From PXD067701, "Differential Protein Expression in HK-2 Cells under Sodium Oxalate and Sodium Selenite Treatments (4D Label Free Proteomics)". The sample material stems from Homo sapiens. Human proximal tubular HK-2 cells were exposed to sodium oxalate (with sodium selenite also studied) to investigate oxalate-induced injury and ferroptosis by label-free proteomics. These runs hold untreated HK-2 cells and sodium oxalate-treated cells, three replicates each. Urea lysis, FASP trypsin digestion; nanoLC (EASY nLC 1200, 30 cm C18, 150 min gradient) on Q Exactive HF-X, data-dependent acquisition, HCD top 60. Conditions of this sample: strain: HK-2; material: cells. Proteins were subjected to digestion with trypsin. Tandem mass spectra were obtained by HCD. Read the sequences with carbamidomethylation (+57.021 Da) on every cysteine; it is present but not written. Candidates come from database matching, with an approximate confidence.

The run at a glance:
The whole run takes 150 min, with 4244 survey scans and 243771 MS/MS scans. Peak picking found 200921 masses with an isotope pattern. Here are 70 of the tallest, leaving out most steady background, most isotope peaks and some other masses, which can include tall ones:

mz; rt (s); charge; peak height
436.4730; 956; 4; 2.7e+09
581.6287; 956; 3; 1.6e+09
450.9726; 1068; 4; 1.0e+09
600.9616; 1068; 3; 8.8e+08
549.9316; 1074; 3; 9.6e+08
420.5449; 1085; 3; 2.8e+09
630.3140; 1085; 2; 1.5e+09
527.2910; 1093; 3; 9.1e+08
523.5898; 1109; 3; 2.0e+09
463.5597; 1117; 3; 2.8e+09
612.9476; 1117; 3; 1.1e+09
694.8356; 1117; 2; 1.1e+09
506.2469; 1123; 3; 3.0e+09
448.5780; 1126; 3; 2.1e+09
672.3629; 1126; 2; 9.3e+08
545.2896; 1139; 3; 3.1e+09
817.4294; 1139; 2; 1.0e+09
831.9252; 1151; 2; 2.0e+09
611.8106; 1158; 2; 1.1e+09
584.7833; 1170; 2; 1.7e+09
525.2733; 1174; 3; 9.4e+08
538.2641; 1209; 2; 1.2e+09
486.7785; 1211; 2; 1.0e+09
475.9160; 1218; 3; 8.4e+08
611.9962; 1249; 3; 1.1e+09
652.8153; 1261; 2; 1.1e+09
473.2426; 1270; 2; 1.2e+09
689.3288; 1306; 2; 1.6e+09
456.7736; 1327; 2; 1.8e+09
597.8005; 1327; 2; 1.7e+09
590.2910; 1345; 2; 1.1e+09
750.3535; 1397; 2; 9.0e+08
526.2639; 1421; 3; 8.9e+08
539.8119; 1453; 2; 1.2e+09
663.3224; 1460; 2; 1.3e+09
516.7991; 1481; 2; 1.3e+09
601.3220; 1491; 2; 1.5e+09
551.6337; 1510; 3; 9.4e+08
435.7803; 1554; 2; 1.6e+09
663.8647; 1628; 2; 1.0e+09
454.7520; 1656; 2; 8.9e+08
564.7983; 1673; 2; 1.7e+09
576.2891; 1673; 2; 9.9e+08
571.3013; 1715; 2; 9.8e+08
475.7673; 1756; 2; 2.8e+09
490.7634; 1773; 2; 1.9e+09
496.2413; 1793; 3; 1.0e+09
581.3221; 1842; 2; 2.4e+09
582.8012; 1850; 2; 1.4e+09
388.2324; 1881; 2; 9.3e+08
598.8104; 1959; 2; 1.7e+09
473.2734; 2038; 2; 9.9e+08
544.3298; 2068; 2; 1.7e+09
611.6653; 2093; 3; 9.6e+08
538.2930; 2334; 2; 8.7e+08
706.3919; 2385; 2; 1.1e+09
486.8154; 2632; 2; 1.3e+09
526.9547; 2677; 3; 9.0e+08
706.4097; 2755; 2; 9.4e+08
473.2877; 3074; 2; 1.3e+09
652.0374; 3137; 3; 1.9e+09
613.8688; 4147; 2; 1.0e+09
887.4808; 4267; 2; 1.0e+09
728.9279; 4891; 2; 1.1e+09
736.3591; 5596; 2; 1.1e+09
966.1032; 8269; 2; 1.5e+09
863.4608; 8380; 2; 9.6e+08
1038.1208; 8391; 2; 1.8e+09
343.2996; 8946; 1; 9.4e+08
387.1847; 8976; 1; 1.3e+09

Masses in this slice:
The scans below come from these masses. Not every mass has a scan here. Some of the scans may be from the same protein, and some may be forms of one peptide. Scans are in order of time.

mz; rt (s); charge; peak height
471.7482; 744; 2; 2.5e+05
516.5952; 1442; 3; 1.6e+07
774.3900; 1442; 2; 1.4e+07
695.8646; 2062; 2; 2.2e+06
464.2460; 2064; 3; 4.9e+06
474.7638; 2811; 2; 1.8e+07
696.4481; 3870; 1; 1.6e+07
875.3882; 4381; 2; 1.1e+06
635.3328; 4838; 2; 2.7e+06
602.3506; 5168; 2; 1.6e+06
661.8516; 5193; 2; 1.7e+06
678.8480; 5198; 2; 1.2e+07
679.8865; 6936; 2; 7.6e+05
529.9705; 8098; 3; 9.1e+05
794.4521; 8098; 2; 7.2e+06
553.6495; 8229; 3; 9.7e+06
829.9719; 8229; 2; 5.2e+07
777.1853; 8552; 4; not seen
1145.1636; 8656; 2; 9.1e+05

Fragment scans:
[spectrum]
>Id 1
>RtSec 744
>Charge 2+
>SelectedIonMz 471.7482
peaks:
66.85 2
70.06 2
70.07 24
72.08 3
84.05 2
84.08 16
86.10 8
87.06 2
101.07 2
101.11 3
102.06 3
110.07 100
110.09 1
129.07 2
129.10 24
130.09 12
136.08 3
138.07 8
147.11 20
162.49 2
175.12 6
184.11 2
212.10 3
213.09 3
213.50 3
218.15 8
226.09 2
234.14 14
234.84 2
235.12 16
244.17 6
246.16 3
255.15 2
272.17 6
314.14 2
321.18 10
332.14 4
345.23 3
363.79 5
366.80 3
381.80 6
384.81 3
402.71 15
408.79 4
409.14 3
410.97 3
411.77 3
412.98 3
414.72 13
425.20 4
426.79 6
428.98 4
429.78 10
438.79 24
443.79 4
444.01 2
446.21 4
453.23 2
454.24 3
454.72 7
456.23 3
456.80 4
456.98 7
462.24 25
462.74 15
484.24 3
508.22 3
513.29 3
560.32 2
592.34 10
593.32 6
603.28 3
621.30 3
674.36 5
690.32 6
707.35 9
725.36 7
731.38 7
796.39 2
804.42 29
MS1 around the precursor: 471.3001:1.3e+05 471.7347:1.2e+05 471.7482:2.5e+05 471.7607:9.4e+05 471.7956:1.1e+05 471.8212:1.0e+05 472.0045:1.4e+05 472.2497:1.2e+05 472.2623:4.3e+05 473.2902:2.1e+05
Peak identities: 175.12 (y1 +R), 246.16 (y2 +A), 345.23 (y3 +V), 560.32 (y5 +SQ), 674.36 (y6 +N), 731.38 (y7 +G), 414.72 (y8²⁺ +P), 212.10 (b2 +NP), 87.06 (a1), 184.11 (a2), 462.74 (precursor-H2O²⁺), 70.07 (imm(P)), 72.08 (imm(V)), 84.05 (imm(Q-NH3)), 101.07 (imm(Q))
Candidates:
  NPGNSQVAR - very likely, 90%
From: Importin subunit beta-1 (KPNB1, Q14974)

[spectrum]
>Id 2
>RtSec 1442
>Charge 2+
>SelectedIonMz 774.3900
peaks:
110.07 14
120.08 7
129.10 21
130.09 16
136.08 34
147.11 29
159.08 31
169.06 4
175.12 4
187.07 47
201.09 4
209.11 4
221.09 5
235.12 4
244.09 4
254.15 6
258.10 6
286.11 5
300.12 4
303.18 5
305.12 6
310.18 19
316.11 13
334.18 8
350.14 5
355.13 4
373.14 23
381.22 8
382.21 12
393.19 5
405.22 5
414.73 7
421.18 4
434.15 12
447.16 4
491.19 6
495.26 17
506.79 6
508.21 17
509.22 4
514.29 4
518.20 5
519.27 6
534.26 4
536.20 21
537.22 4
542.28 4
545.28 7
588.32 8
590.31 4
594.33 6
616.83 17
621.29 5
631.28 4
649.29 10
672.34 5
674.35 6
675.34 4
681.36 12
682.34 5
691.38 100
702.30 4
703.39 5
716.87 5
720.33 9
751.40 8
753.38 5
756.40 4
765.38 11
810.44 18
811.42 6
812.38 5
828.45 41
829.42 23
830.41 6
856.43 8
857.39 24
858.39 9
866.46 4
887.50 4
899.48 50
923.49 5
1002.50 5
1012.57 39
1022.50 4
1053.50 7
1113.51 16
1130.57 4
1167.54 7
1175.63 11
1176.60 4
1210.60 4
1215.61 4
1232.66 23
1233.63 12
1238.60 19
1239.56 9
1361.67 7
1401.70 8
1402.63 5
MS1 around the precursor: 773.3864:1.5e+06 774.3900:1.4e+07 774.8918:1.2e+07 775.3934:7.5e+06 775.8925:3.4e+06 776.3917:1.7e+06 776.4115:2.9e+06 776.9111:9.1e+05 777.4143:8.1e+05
Peak identities: 147.11 (y1 +K), 310.18 (y2 +Y), 381.22 (y3 +A), 495.26 (y4 +N), 594.33 (y5 +V), 691.38 (y6 +P), 828.45 (y7 +H), 414.73 (y7²⁺), 899.48 (y8 +A), 1012.57 (y9 +L), 506.79 (y9²⁺), 1175.63 (y10 +Y), 588.32 (y10²⁺), 1232.66 (y11 +G), 616.83 (y11²⁺), 1361.67 (y12 +E), 681.36 (y12²⁺), 716.87 (y13²⁺ +A), 187.07 (b2 +DA), 316.11 (b3 +E), 373.14 (b4 +G), 536.20 (b5 +Y), 649.29 (b6 +L), 720.33 (b7 +A), 857.39 (b8 +H), 1053.50 (b10 +PV), 1167.54 (b11 +N), 1238.60 (b12 +A), 129.10 (y1-H2O), 130.09 (y1-NH3), 674.35 (y6-NH3), 811.42 (y7-NH3), 1215.61 (y11-NH3), 672.34 (y12-H2O²⁺), 169.06 (b2-H2O), 355.13 (b4-H2O), 518.20 (b5-H2O), 631.28 (b6-H2O), 702.30 (b7-H2O), 159.08 (a2), 508.21 (a5), 1210.60 (a12), 765.38 (precursor-H2O²⁺), 201.09 (int AE), 209.11 (int AH), 221.09 (int GY), 235.12 (int HP), 350.14 (int EGY), 382.21 (int PVNA), 421.18 (int AEGY), 545.28 (int PVNAY), 110.07 (imm(H)), 136.08 (imm(Y))
Candidates:
  DAEGYLAHPVNAYK - near certain, 99%
From: Prolyl 4-hydroxylase subunit alpha-2 (P4HA2, O15460)

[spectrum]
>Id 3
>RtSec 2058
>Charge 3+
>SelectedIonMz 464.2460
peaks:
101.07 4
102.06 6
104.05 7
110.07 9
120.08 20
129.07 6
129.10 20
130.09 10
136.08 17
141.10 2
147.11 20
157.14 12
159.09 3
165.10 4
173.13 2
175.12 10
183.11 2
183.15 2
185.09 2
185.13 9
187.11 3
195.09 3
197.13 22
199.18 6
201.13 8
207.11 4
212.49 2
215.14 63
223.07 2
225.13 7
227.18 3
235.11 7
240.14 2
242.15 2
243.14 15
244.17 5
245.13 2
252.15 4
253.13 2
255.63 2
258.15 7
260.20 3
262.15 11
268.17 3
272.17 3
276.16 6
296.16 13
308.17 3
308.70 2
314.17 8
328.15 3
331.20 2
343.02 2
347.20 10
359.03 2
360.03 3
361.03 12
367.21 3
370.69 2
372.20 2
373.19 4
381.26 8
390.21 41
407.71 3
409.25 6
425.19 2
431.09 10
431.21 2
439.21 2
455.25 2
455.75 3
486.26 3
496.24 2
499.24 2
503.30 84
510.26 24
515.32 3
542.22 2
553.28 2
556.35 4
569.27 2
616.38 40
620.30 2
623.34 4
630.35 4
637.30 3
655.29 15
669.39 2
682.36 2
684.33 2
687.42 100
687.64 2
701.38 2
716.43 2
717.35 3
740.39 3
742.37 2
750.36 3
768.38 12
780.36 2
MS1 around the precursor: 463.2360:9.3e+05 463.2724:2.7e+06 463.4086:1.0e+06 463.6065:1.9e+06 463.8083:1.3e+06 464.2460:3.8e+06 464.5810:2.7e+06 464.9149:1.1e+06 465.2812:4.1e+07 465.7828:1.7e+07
Peak identities: 147.11 (y1 +K), 276.16 (y2 +E), 347.20 (y3 +A), 510.26 (y4 +Y), 255.63 (y4²⁺), 623.34 (y5 +I), 308.17 (b3 +IGH), 439.21 (b4 +M), 655.29 (b6 +TD), 328.15 (b6²⁺), 768.38 (b7 +L), 129.10 (y1-H2O), 130.09 (y1-NH3), 258.15 (y2-H2O), 750.36 (b7-H2O), 740.39 (a7), 102.06 (imm(E)), 104.05 (imm(M)), 110.07 (imm(H)), 136.08 (imm(Y))
Candidates:
  IGHMTDLIYAEK - near certain, 99%
From: Prolyl 4-hydroxylase subunit alpha-2 (P4HA2, O15460)

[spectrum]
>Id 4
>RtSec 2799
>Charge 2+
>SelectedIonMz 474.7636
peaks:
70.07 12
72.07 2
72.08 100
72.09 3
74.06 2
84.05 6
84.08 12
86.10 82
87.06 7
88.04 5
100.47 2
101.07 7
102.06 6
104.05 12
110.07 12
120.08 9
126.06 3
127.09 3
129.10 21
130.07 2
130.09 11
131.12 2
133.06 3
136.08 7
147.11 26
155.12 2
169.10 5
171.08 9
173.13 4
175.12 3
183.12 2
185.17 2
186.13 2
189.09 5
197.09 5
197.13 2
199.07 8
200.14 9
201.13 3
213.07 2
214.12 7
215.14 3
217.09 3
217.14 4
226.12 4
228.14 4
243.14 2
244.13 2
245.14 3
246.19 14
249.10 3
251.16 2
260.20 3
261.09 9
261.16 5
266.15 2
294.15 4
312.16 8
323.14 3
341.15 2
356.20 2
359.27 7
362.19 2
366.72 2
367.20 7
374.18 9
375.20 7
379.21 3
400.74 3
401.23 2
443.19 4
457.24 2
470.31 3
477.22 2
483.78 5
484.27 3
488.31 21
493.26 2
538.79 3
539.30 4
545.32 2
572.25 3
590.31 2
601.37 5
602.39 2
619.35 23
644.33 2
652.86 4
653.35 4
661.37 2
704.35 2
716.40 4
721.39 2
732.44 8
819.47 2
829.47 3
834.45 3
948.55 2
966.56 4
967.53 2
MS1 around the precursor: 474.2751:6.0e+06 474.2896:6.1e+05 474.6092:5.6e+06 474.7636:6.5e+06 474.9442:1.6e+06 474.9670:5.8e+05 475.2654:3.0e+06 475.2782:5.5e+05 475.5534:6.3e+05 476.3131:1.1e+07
Peak identities: 147.11 (y1 +K), 246.19 (y2 +V), 359.27 (y3 +I), 488.31 (y4 +E), 619.35 (y5 +M), 732.44 (y6 +L), 366.72 (y6²⁺), 819.47 (y7 +S), 129.10 (y1-H2O), 130.09 (y1-NH3), 470.31 (y4-H2O), 401.23 (y7-H2O²⁺), 199.07 (b2-H2O), 312.16 (b3-H2O), 443.19 (b4-H2O), 572.25 (b5-H2O), 102.06 (a1), 189.09 (a2), 173.13 (int SL-CO), 183.12 (int SL-H2O), 201.13 (int SL), 217.14 (int LM-CO), 245.14 (int LM), 261.09 (int ME), 374.18 (int LME), 72.08 (imm(V)), 84.05 (imm(E-H2O)), 84.08 (imm(K-NH3)), 86.10 (imm(L/I)), 104.05 (imm(M))
Candidates:
  ESLMEIVK - near certain, 99%
From: Importin subunit beta-1 (KPNB1, Q14974)

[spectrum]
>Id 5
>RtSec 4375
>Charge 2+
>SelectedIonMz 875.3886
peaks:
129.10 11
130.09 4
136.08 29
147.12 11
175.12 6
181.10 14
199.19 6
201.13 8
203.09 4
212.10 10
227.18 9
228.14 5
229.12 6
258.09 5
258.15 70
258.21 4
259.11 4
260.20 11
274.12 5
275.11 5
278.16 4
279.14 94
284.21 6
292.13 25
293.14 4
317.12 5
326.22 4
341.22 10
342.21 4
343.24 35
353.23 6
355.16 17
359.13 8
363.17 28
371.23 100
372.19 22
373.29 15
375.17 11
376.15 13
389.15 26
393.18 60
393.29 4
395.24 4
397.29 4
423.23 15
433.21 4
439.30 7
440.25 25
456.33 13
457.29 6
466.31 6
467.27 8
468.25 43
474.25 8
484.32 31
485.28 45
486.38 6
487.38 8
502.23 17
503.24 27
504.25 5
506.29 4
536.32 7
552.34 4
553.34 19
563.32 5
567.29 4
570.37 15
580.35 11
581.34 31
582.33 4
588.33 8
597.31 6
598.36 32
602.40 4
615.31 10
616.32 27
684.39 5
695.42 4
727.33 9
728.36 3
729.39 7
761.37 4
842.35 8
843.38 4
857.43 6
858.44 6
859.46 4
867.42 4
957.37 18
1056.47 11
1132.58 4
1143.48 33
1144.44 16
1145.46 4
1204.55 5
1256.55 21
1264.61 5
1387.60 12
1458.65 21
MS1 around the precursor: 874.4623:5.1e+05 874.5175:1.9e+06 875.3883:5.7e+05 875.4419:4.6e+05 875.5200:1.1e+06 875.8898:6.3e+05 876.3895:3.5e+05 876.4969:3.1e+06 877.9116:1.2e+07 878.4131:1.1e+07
Peak identities: 175.12 (y1 +R), 727.33 (y6), 842.35 (y7 +D), 957.37 (y8 +D), 1143.48 (y10 +SV), 1256.55 (y11 +L), 1387.60 (y12 +M), 1458.65 (y13 +A), 292.13 (b2 +YQ), 363.17 (b3 +A), 274.12 (b2-H2O), 136.08 (imm(Y))
Candidates:
  YQAMLSVDDCFGMGR - very likely, 90%
From: Prolyl 4-hydroxylase subunit alpha-2 (P4HA2, O15460)

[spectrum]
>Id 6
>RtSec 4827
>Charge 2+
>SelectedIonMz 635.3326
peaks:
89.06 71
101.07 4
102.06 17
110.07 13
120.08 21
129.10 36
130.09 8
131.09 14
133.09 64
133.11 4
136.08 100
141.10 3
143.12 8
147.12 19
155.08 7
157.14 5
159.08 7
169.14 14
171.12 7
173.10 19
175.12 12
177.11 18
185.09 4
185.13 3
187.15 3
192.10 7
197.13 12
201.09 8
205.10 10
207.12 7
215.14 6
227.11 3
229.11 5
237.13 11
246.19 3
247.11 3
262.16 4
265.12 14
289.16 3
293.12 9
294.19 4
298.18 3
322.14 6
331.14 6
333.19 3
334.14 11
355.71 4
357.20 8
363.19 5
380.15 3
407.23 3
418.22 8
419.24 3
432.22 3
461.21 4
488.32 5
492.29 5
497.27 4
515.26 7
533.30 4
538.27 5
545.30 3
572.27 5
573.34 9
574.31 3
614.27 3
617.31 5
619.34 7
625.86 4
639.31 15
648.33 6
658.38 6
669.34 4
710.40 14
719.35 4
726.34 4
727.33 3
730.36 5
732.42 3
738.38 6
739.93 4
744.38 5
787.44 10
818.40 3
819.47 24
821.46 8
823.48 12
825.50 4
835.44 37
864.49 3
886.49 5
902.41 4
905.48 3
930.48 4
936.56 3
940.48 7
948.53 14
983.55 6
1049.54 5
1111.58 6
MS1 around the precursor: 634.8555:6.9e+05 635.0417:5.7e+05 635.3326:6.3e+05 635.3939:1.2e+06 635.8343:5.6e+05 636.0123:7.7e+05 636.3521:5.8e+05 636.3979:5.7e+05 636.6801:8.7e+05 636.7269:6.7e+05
Against scan 4, the neutral mass is about 321.14 Da heavier. Recurring here: that scan's y1, y2, y4, y5 and y7.
Peak identities: 147.12 (y1 +K), 246.19 (y2 +V), 488.32 (y4 +EI), 619.34 (y5 +M), 732.42 (y6 +L), 819.47 (y7 +S), 948.53 (y8 +E), 1111.58 (y9 +Y), 159.08 (b2 +SA), 322.14 (b3 +Y), 129.10 (y1-H2O), 130.09 (y1-NH3), 930.48 (y8-H2O), 131.09 (a2), 380.15 (int YES), 461.21 (int ESLM), 102.06 (imm(E)), 136.08 (imm(Y))
Candidates:
  SAYESLMEIVK - very likely, 95%
From: Importin subunit beta-1 (KPNB1, Q14974)

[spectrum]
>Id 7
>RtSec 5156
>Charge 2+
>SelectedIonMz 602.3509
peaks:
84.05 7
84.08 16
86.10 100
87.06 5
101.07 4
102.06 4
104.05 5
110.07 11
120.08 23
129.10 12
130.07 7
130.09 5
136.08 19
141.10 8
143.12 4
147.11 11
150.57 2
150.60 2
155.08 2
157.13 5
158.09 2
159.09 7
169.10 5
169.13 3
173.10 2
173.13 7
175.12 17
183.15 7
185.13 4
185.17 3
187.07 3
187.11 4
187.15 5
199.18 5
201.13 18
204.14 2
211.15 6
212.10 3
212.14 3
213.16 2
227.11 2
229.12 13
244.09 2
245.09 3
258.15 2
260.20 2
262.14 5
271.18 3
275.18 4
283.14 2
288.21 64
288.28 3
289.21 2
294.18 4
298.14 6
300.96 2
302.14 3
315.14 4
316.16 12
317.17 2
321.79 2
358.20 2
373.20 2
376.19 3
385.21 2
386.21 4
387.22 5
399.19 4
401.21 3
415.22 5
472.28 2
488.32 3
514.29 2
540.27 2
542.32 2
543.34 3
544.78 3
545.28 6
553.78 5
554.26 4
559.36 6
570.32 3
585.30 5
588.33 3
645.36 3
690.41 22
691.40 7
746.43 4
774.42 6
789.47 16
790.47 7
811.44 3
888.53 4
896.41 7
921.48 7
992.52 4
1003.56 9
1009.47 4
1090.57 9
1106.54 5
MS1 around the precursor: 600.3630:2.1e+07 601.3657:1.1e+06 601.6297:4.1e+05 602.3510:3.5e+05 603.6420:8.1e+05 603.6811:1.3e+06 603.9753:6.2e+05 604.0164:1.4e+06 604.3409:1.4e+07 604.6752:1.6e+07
Peak identities: 175.12 (y1 +R), 288.21 (y2 +L), 488.32 (y4 +SL), 559.36 (y5 +A), 690.41 (y6 +M), 789.47 (y7 +V), 888.53 (y8 +V), 1003.56 (y9 +D), 1090.57 (y10 +S), 201.13 (b2 +IS), 316.16 (b3 +D), 415.22 (b4 +V), 514.29 (b5 +V), 158.09 (y1-NH3), 271.18 (y2-NH3), 542.32 (y5-NH3), 298.14 (b3-H2O), 173.13 (a2), 387.22 (a4), 401.21 (int SDVV), 86.10 (imm(L/I)), 104.05 (imm(M))
Candidates:
  ISDVVMASLLR - near certain, 99%
From: Importin subunit beta-1 (KPNB1, Q14974)

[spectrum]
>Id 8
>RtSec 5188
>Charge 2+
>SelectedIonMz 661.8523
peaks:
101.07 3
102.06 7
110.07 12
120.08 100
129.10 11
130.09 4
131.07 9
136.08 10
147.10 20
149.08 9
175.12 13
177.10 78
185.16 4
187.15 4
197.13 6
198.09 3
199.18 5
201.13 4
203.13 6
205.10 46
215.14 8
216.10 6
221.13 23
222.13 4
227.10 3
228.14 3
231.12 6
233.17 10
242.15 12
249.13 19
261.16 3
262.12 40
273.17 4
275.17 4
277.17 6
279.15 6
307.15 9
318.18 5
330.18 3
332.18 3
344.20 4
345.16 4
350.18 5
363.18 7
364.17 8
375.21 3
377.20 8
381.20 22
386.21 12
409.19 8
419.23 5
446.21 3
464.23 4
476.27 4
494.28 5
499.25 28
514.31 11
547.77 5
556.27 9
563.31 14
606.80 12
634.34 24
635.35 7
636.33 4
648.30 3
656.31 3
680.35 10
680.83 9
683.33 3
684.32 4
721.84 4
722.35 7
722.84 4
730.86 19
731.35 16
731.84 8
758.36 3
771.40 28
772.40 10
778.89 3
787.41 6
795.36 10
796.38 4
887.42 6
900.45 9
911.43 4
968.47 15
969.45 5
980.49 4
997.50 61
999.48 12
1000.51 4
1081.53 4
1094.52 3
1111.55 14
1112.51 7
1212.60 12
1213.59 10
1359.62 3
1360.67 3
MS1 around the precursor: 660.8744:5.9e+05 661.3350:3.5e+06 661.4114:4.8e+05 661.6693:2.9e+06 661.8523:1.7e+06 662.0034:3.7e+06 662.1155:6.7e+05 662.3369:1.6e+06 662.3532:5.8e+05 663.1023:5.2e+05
Peak identities: 683.33 (y6), 911.43 (y8 +DL), 968.47 (y9 +G), 1081.53 (y10 +I), 242.15 (b3 +AGL), 130.09 (y1-NH3), 101.07 (a2), 120.08 (imm(F))
Candidates:
  AGLIGDLCTAFGK - long shot, 25%
From: Importin subunit beta-1 (KPNB1, Q14974), if the peptide is right

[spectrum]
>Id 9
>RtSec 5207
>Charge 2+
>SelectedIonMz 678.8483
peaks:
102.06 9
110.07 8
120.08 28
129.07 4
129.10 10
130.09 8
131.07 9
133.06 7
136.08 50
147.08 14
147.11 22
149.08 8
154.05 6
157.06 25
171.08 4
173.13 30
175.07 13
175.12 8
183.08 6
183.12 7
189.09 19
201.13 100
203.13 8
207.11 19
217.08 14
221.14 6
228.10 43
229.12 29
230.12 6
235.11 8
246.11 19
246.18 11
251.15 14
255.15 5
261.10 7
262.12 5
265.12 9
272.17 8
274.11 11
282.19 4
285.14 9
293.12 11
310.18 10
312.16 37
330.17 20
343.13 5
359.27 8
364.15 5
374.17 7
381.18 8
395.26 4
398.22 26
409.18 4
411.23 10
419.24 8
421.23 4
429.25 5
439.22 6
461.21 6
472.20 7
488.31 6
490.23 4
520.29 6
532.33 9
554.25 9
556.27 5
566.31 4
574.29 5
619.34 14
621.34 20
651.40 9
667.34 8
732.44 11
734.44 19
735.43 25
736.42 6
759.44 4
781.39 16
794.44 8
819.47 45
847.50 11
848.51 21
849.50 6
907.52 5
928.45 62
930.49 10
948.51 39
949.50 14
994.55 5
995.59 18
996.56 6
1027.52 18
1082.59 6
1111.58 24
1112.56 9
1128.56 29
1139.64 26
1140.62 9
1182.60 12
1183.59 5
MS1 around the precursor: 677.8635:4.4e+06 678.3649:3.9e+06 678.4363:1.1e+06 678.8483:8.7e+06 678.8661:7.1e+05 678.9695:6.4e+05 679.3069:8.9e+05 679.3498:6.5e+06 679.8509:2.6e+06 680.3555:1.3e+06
Against scan 6, the neutral mass is about 87.03 Da heavier. The peaks in common include scan 6's y2, y4, y5, y6, y7, y8 and y9. Shifted by that mass: scan 6's b2 to 246.11 (b3 here), b3 to 409.18 (b4 here).
Peak identities: 246.18 (y2 +VK), 359.27 (y3 +I), 488.31 (y4 +E), 619.34 (y5 +M), 732.44 (y6 +L), 819.47 (y7 +S), 948.51 (y8 +E), 1111.58 (y9 +Y), 1182.60 (y10 +A), 175.07 (b2 +SS), 246.11 (b3 +A), 409.18 (b4 +Y), 129.10 (y1-H2O), 130.09 (y1-NH3), 930.49 (y8-H2O), 157.06 (b2-H2O), 228.10 (b3-H2O), 147.08 (a2), 381.18 (a4), 312.16 (int ESL-H2O), 330.17 (int ESL), 364.15 (int AYE), 374.17 (int LME), 461.21 (int ESLM), 102.06 (imm(E)), 136.08 (imm(Y))
Candidates:
  SSAYESLMEIVK - near certain, 99%
From: Importin subunit beta-1 (KPNB1, Q14974)

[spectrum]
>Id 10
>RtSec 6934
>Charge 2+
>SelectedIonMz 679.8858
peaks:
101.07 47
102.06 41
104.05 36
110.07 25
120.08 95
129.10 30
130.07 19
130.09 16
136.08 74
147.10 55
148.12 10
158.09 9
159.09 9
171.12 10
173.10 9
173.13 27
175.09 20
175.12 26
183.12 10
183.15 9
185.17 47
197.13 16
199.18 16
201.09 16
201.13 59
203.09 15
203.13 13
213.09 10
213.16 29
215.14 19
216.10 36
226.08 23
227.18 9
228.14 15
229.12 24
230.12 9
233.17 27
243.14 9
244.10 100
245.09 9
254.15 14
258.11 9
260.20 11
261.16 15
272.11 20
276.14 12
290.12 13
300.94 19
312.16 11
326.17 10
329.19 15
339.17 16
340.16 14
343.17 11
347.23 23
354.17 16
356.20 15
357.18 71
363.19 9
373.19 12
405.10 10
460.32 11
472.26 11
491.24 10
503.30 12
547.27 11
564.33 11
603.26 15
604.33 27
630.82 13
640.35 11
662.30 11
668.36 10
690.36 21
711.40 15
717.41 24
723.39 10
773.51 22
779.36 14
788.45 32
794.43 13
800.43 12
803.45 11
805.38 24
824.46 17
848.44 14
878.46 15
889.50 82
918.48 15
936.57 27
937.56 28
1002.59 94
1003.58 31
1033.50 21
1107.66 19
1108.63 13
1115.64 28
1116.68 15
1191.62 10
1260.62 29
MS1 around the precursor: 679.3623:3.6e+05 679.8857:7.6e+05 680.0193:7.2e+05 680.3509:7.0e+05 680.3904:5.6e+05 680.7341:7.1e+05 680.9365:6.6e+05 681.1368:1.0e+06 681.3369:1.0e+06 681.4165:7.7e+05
Peak identities: 175.12 (y1 +R), 363.19 (y3 +GM), 491.24 (y4 +Q), 604.33 (y5 +I), 717.41 (y6 +I), 788.45 (y7 +A), 889.50 (y8 +T), 1002.59 (y9 +L), 1115.64 (y10 +I), 244.10 (b2 +NE), 357.18 (b3 +I), 158.09 (y1-NH3), 226.08 (b2-H2O), 339.17 (b3-H2O), 216.10 (a2), 329.19 (a3), 101.07 (imm(Q)), 102.06 (imm(E)), 104.05 (imm(M))
Candidates:
  NEILTAIIQGMR - near certain, 99%
From: Importin subunit beta-1 (KPNB1, Q14974)

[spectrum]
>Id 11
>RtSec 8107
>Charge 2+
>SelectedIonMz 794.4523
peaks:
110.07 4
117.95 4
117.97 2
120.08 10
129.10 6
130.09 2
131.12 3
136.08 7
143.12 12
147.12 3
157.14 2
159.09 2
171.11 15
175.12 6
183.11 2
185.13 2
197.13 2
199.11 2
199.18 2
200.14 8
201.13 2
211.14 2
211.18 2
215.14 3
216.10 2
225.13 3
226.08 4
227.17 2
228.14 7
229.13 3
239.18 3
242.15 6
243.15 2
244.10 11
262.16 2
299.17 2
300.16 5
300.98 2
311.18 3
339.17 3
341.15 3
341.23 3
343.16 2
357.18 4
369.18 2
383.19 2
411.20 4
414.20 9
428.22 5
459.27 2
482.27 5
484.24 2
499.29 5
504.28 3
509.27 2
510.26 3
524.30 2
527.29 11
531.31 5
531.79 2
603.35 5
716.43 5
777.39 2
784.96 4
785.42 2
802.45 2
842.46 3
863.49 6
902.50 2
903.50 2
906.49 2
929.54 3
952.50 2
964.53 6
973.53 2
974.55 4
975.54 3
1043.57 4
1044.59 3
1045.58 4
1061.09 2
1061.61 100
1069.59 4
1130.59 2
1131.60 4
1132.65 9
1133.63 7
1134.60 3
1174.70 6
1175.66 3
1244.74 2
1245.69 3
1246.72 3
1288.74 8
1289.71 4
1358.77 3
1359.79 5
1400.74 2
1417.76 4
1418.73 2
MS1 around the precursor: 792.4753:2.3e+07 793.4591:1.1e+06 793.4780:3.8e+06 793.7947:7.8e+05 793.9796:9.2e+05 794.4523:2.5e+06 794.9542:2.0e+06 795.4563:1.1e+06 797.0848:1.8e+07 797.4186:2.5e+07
Peak identities: 175.12 (y1 +R), 262.16 (y2 +S), 504.28 (y4 +EL), 603.35 (y5 +V), 716.43 (y6 +L), 863.49 (y7 +F), 964.53 (y8 +T), 1061.61 (y9 +P), 531.31 (y9²⁺), 1174.70 (y10 +L), 1288.74 (y11 +N), 1417.76 (y12 +E), 171.11 (b2 +AV), 300.16 (b3 +E), 414.20 (b4 +N), 527.29 (b5 +L), 1043.57 (y9-H2O), 1044.59 (y9-NH3), 1400.74 (y12-NH3), 509.27 (b5-H2O), 510.26 (b5-NH3), 143.12 (a2), 499.29 (a5), 785.42 (precursor-H2O²⁺), 183.11 (int LS-H2O), 199.11 (int PT), 200.14 (int NL-CO), 201.13 (int LS), 211.14 (int LP), 216.10 (int EN-CO), 226.08 (int EN-H2O), 228.14 (int NL), 244.10 (int EN), 339.17 (int ENL-H2O), 357.18 (int ENL), 459.27 (int LPTF), 120.08 (imm(F))
Candidates:
  AVENLPTFLVELSR - near certain, 99%
From: Importin subunit beta-1 (KPNB1, Q14974)

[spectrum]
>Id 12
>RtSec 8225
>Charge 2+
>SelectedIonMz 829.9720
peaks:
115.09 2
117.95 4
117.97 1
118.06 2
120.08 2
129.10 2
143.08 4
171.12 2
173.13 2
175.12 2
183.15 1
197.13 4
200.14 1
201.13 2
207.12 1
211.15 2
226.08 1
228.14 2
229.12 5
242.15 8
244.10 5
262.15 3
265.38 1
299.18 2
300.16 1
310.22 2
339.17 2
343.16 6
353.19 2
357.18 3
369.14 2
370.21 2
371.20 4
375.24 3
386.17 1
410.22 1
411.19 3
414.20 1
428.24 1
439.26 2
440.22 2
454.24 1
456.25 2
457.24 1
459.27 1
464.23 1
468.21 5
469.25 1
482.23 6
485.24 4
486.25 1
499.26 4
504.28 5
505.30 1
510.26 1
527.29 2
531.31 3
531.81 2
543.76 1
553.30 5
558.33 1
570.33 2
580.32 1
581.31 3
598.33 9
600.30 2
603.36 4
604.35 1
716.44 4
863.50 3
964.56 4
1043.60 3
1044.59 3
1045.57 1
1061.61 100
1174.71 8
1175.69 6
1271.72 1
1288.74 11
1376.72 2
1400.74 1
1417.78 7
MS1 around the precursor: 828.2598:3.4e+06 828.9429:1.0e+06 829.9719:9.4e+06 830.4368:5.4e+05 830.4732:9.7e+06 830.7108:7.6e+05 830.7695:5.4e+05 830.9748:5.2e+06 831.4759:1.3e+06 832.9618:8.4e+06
Relative to scan 11, the neutral mass is about 71.04 Da heavier. Shared peaks include that scan's y5, y6, y7, y9, y9²⁺, y10, y11 and y12. Shifted by that mass: scan 11's b2 to 242.15 (b3 here), b3 to 371.20 (b4 here), b4 to 485.24 (b5 here), b5 to 598.33 (b6 here).
Peak identities: 175.12 (y1 +R), 262.15 (y2 +S), 375.24 (y3 +L), 504.28 (y4 +E), 603.36 (y5 +V), 716.44 (y6 +L), 863.50 (y7 +F), 964.56 (y8 +T), 1061.61 (y9 +P), 531.31 (y9²⁺), 1174.71 (y10 +L), 1288.74 (y11 +N), 1417.78 (y12 +E), 143.08 (b2 +AA), 242.15 (b3 +V), 371.20 (b4 +E), 485.24 (b5 +N), 598.33 (b6 +L), 1043.60 (y9-H2O), 1044.59 (y9-NH3), 1271.72 (y11-NH3), 353.19 (b4-H2O), 468.21 (b5-NH3), 580.32 (b6-H2O), 581.31 (b6-NH3), 115.09 (a2), 570.33 (a6), 171.12 (int AV), 173.13 (int LS-CO), 183.15 (int LP-CO), 200.14 (int NL-CO), 201.13 (int LS), 211.15 (int LP), 226.08 (int EN-H2O), 228.14 (int NL), 229.12 (int VE), 244.10 (int EN), 300.16 (int AVE), 339.17 (int ENL-H2O), 357.18 (int ENL), 414.20 (int AVEN), 454.24 (int ENLP), 456.25 (int VENL), 459.27 (int LPTF), 558.33 (int PTFLV), 120.08 (imm(F))
Candidates:
  AAVENLPTFLVELSR - near certain, 99%
From: Importin subunit beta-1 (KPNB1, Q14974)

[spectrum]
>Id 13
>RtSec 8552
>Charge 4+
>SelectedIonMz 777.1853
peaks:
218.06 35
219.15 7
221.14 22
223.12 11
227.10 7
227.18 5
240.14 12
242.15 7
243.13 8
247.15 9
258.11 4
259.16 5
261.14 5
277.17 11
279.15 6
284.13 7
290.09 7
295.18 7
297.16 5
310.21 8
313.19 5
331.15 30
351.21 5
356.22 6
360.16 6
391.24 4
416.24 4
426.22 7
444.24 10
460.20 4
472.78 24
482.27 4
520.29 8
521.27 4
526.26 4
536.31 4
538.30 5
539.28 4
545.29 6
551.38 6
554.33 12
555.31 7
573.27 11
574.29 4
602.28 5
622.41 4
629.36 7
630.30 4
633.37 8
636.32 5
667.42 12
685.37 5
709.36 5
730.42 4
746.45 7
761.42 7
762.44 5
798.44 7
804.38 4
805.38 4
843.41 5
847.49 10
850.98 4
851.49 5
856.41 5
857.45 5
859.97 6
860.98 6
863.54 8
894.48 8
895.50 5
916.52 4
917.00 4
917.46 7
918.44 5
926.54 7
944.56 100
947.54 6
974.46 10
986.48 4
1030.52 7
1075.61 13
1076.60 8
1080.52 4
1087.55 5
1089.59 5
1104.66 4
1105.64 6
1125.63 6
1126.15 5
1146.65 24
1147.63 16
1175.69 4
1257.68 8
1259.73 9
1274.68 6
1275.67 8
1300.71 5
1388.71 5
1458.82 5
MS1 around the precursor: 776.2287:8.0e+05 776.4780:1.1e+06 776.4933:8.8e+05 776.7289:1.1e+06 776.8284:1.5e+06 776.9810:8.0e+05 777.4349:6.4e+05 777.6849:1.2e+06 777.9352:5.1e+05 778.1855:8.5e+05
Peak identities: 391.24 (y3 +LMK), 520.29 (y4 +E), 633.37 (y5 +I), 746.45 (y6 +L), 847.49 (y7 +T), 944.56 (y8 +P), 472.78 (y8²⁺), 1075.61 (y9 +M), 538.30 (y9²⁺), 1146.65 (y10 +A), 1274.68 (y11 +Q), 1125.63 (y20²⁺), 218.06 (b2 +GC), 331.15 (b3 +I), 444.24 (b4 +L), 573.27 (b5 +E), 630.30 (b6 +G), 859.97 (b16²⁺), 916.52 (b17²⁺ +I), 926.54 (y8-H2O), 1257.68 (y11-NH3), 426.22 (b4-H2O), 850.98 (b16-H2O²⁺), 416.24 (a4), 284.13 (int EGP), 310.21 (int PLV), 313.19 (int IQA), 356.22 (int ILE), 851.49 (b16-H2O²⁺ iso1)
Candidates:
  GCILEGPEPSQLKPLVIQAMPTLIELMK - near certain, 99%
From: Importin subunit beta-1 (KPNB1, Q14974)

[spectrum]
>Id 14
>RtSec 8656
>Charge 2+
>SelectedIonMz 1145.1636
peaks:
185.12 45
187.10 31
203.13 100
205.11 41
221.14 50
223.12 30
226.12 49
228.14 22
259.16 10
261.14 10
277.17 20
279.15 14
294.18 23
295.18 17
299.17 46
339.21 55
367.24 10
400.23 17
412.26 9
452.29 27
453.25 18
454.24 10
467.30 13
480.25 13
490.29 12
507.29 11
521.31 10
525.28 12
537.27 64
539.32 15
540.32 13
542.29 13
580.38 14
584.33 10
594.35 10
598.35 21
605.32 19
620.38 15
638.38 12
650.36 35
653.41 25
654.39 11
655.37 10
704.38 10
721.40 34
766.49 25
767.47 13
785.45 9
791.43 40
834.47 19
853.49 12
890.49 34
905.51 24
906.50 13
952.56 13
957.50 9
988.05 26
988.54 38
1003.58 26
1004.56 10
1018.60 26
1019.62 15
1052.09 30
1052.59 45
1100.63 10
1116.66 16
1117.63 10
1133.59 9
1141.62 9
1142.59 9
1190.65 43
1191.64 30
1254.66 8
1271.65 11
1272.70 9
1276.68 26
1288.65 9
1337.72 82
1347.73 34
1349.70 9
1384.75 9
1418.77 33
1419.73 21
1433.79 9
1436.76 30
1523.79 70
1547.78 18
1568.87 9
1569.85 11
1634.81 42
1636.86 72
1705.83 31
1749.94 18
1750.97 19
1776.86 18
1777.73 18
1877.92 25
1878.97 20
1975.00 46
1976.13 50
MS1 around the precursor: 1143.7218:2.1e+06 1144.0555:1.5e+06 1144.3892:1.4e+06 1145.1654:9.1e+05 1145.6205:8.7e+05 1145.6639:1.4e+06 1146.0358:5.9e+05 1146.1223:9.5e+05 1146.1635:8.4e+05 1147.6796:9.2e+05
Peak identities: 294.18 (y2 +FK), 480.25 (y4 +GE), 537.27 (y5 +G), 650.36 (y6 +I), 721.40 (y7 +A), 834.47 (y8 +L), 905.51 (y9 +A), 1018.60 (y10 +I), 1190.65 (y12 +GD), 1337.72 (y13 +F), 1436.76 (y14 +V), 1523.79 (y15 +S), 988.05 (y19²⁺), 1052.09 (y20²⁺ +K), 412.26 (b4), 540.32 (b5 +Q), 653.41 (b6 +I), 766.49 (b7 +L), 952.56 (b9 +SV), 1568.87 (b15), 704.38 (y7-NH3), 1418.77 (y14-H2O), 1419.73 (y14-NH3), 1254.66 (b12-NH3), 228.14 (int IGG), 299.17 (int AIGG), 339.21 (int PQI), 452.29 (int PQIL), 467.30 (int KPQI), 539.32 (int PQILS), 988.54 (y19²⁺ iso1), 1052.59 (y20²⁺ iso1)
Candidates:
  SVKPQILSVFGDIALAIGGEFK - near certain, 99%
From: Importin subunit beta-1 (KPNB1, Q14974)

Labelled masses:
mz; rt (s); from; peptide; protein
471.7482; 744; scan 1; NPGNSQVAR; KPNB1
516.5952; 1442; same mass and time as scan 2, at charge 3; DAEGYLAHPVNAYK; P4HA2
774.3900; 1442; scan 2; DAEGYLAHPVNAYK; P4HA2
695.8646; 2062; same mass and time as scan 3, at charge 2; IGHMTDLIYAEK; P4HA2
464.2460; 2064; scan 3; IGHMTDLIYAEK; P4HA2
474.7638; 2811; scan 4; ESLMEIVK; KPNB1
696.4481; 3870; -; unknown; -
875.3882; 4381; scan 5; YQAMLSVDDCFGMGR; P4HA2
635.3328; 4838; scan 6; SAYESLMEIVK; KPNB1
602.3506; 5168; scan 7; ISDVVMASLLR; KPNB1
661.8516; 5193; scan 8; AGLIGDLCTAFGK (only a guess); KPNB1, if the peptide is right
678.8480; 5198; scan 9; SSAYESLMEIVK; KPNB1
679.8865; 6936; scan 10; NEILTAIIQGMR; KPNB1
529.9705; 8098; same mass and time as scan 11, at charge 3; AVENLPTFLVELSR; KPNB1
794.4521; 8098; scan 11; AVENLPTFLVELSR; KPNB1
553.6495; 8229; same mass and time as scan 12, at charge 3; AAVENLPTFLVELSR; KPNB1
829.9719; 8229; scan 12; AAVENLPTFLVELSR; KPNB1
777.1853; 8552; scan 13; GCILEGPEPSQLKPLVIQAMPTLIELMK; KPNB1
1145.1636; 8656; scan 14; SVKPQILSVFGDIALAIGGEFK; KPNB1

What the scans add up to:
- Scans 1, 4, 6, 7, 9, 10, 11, 12, 13 and 14: 10 peptides of Importin subunit beta-1 (KPNB1, Q14974). These scans cover residues 28-42, 46-54, 171-182, 391-418, 526-537, 603-613 and 708-729 of its 876 residues. Scan 8 may belong here too.
- Scans 2, 3 and 5: 3 peptides of Prolyl 4-hydroxylase subunit alpha-2 (P4HA2, O15460). These scans cover residues 27-38, 75-88 and 160-174 of its 535 residues.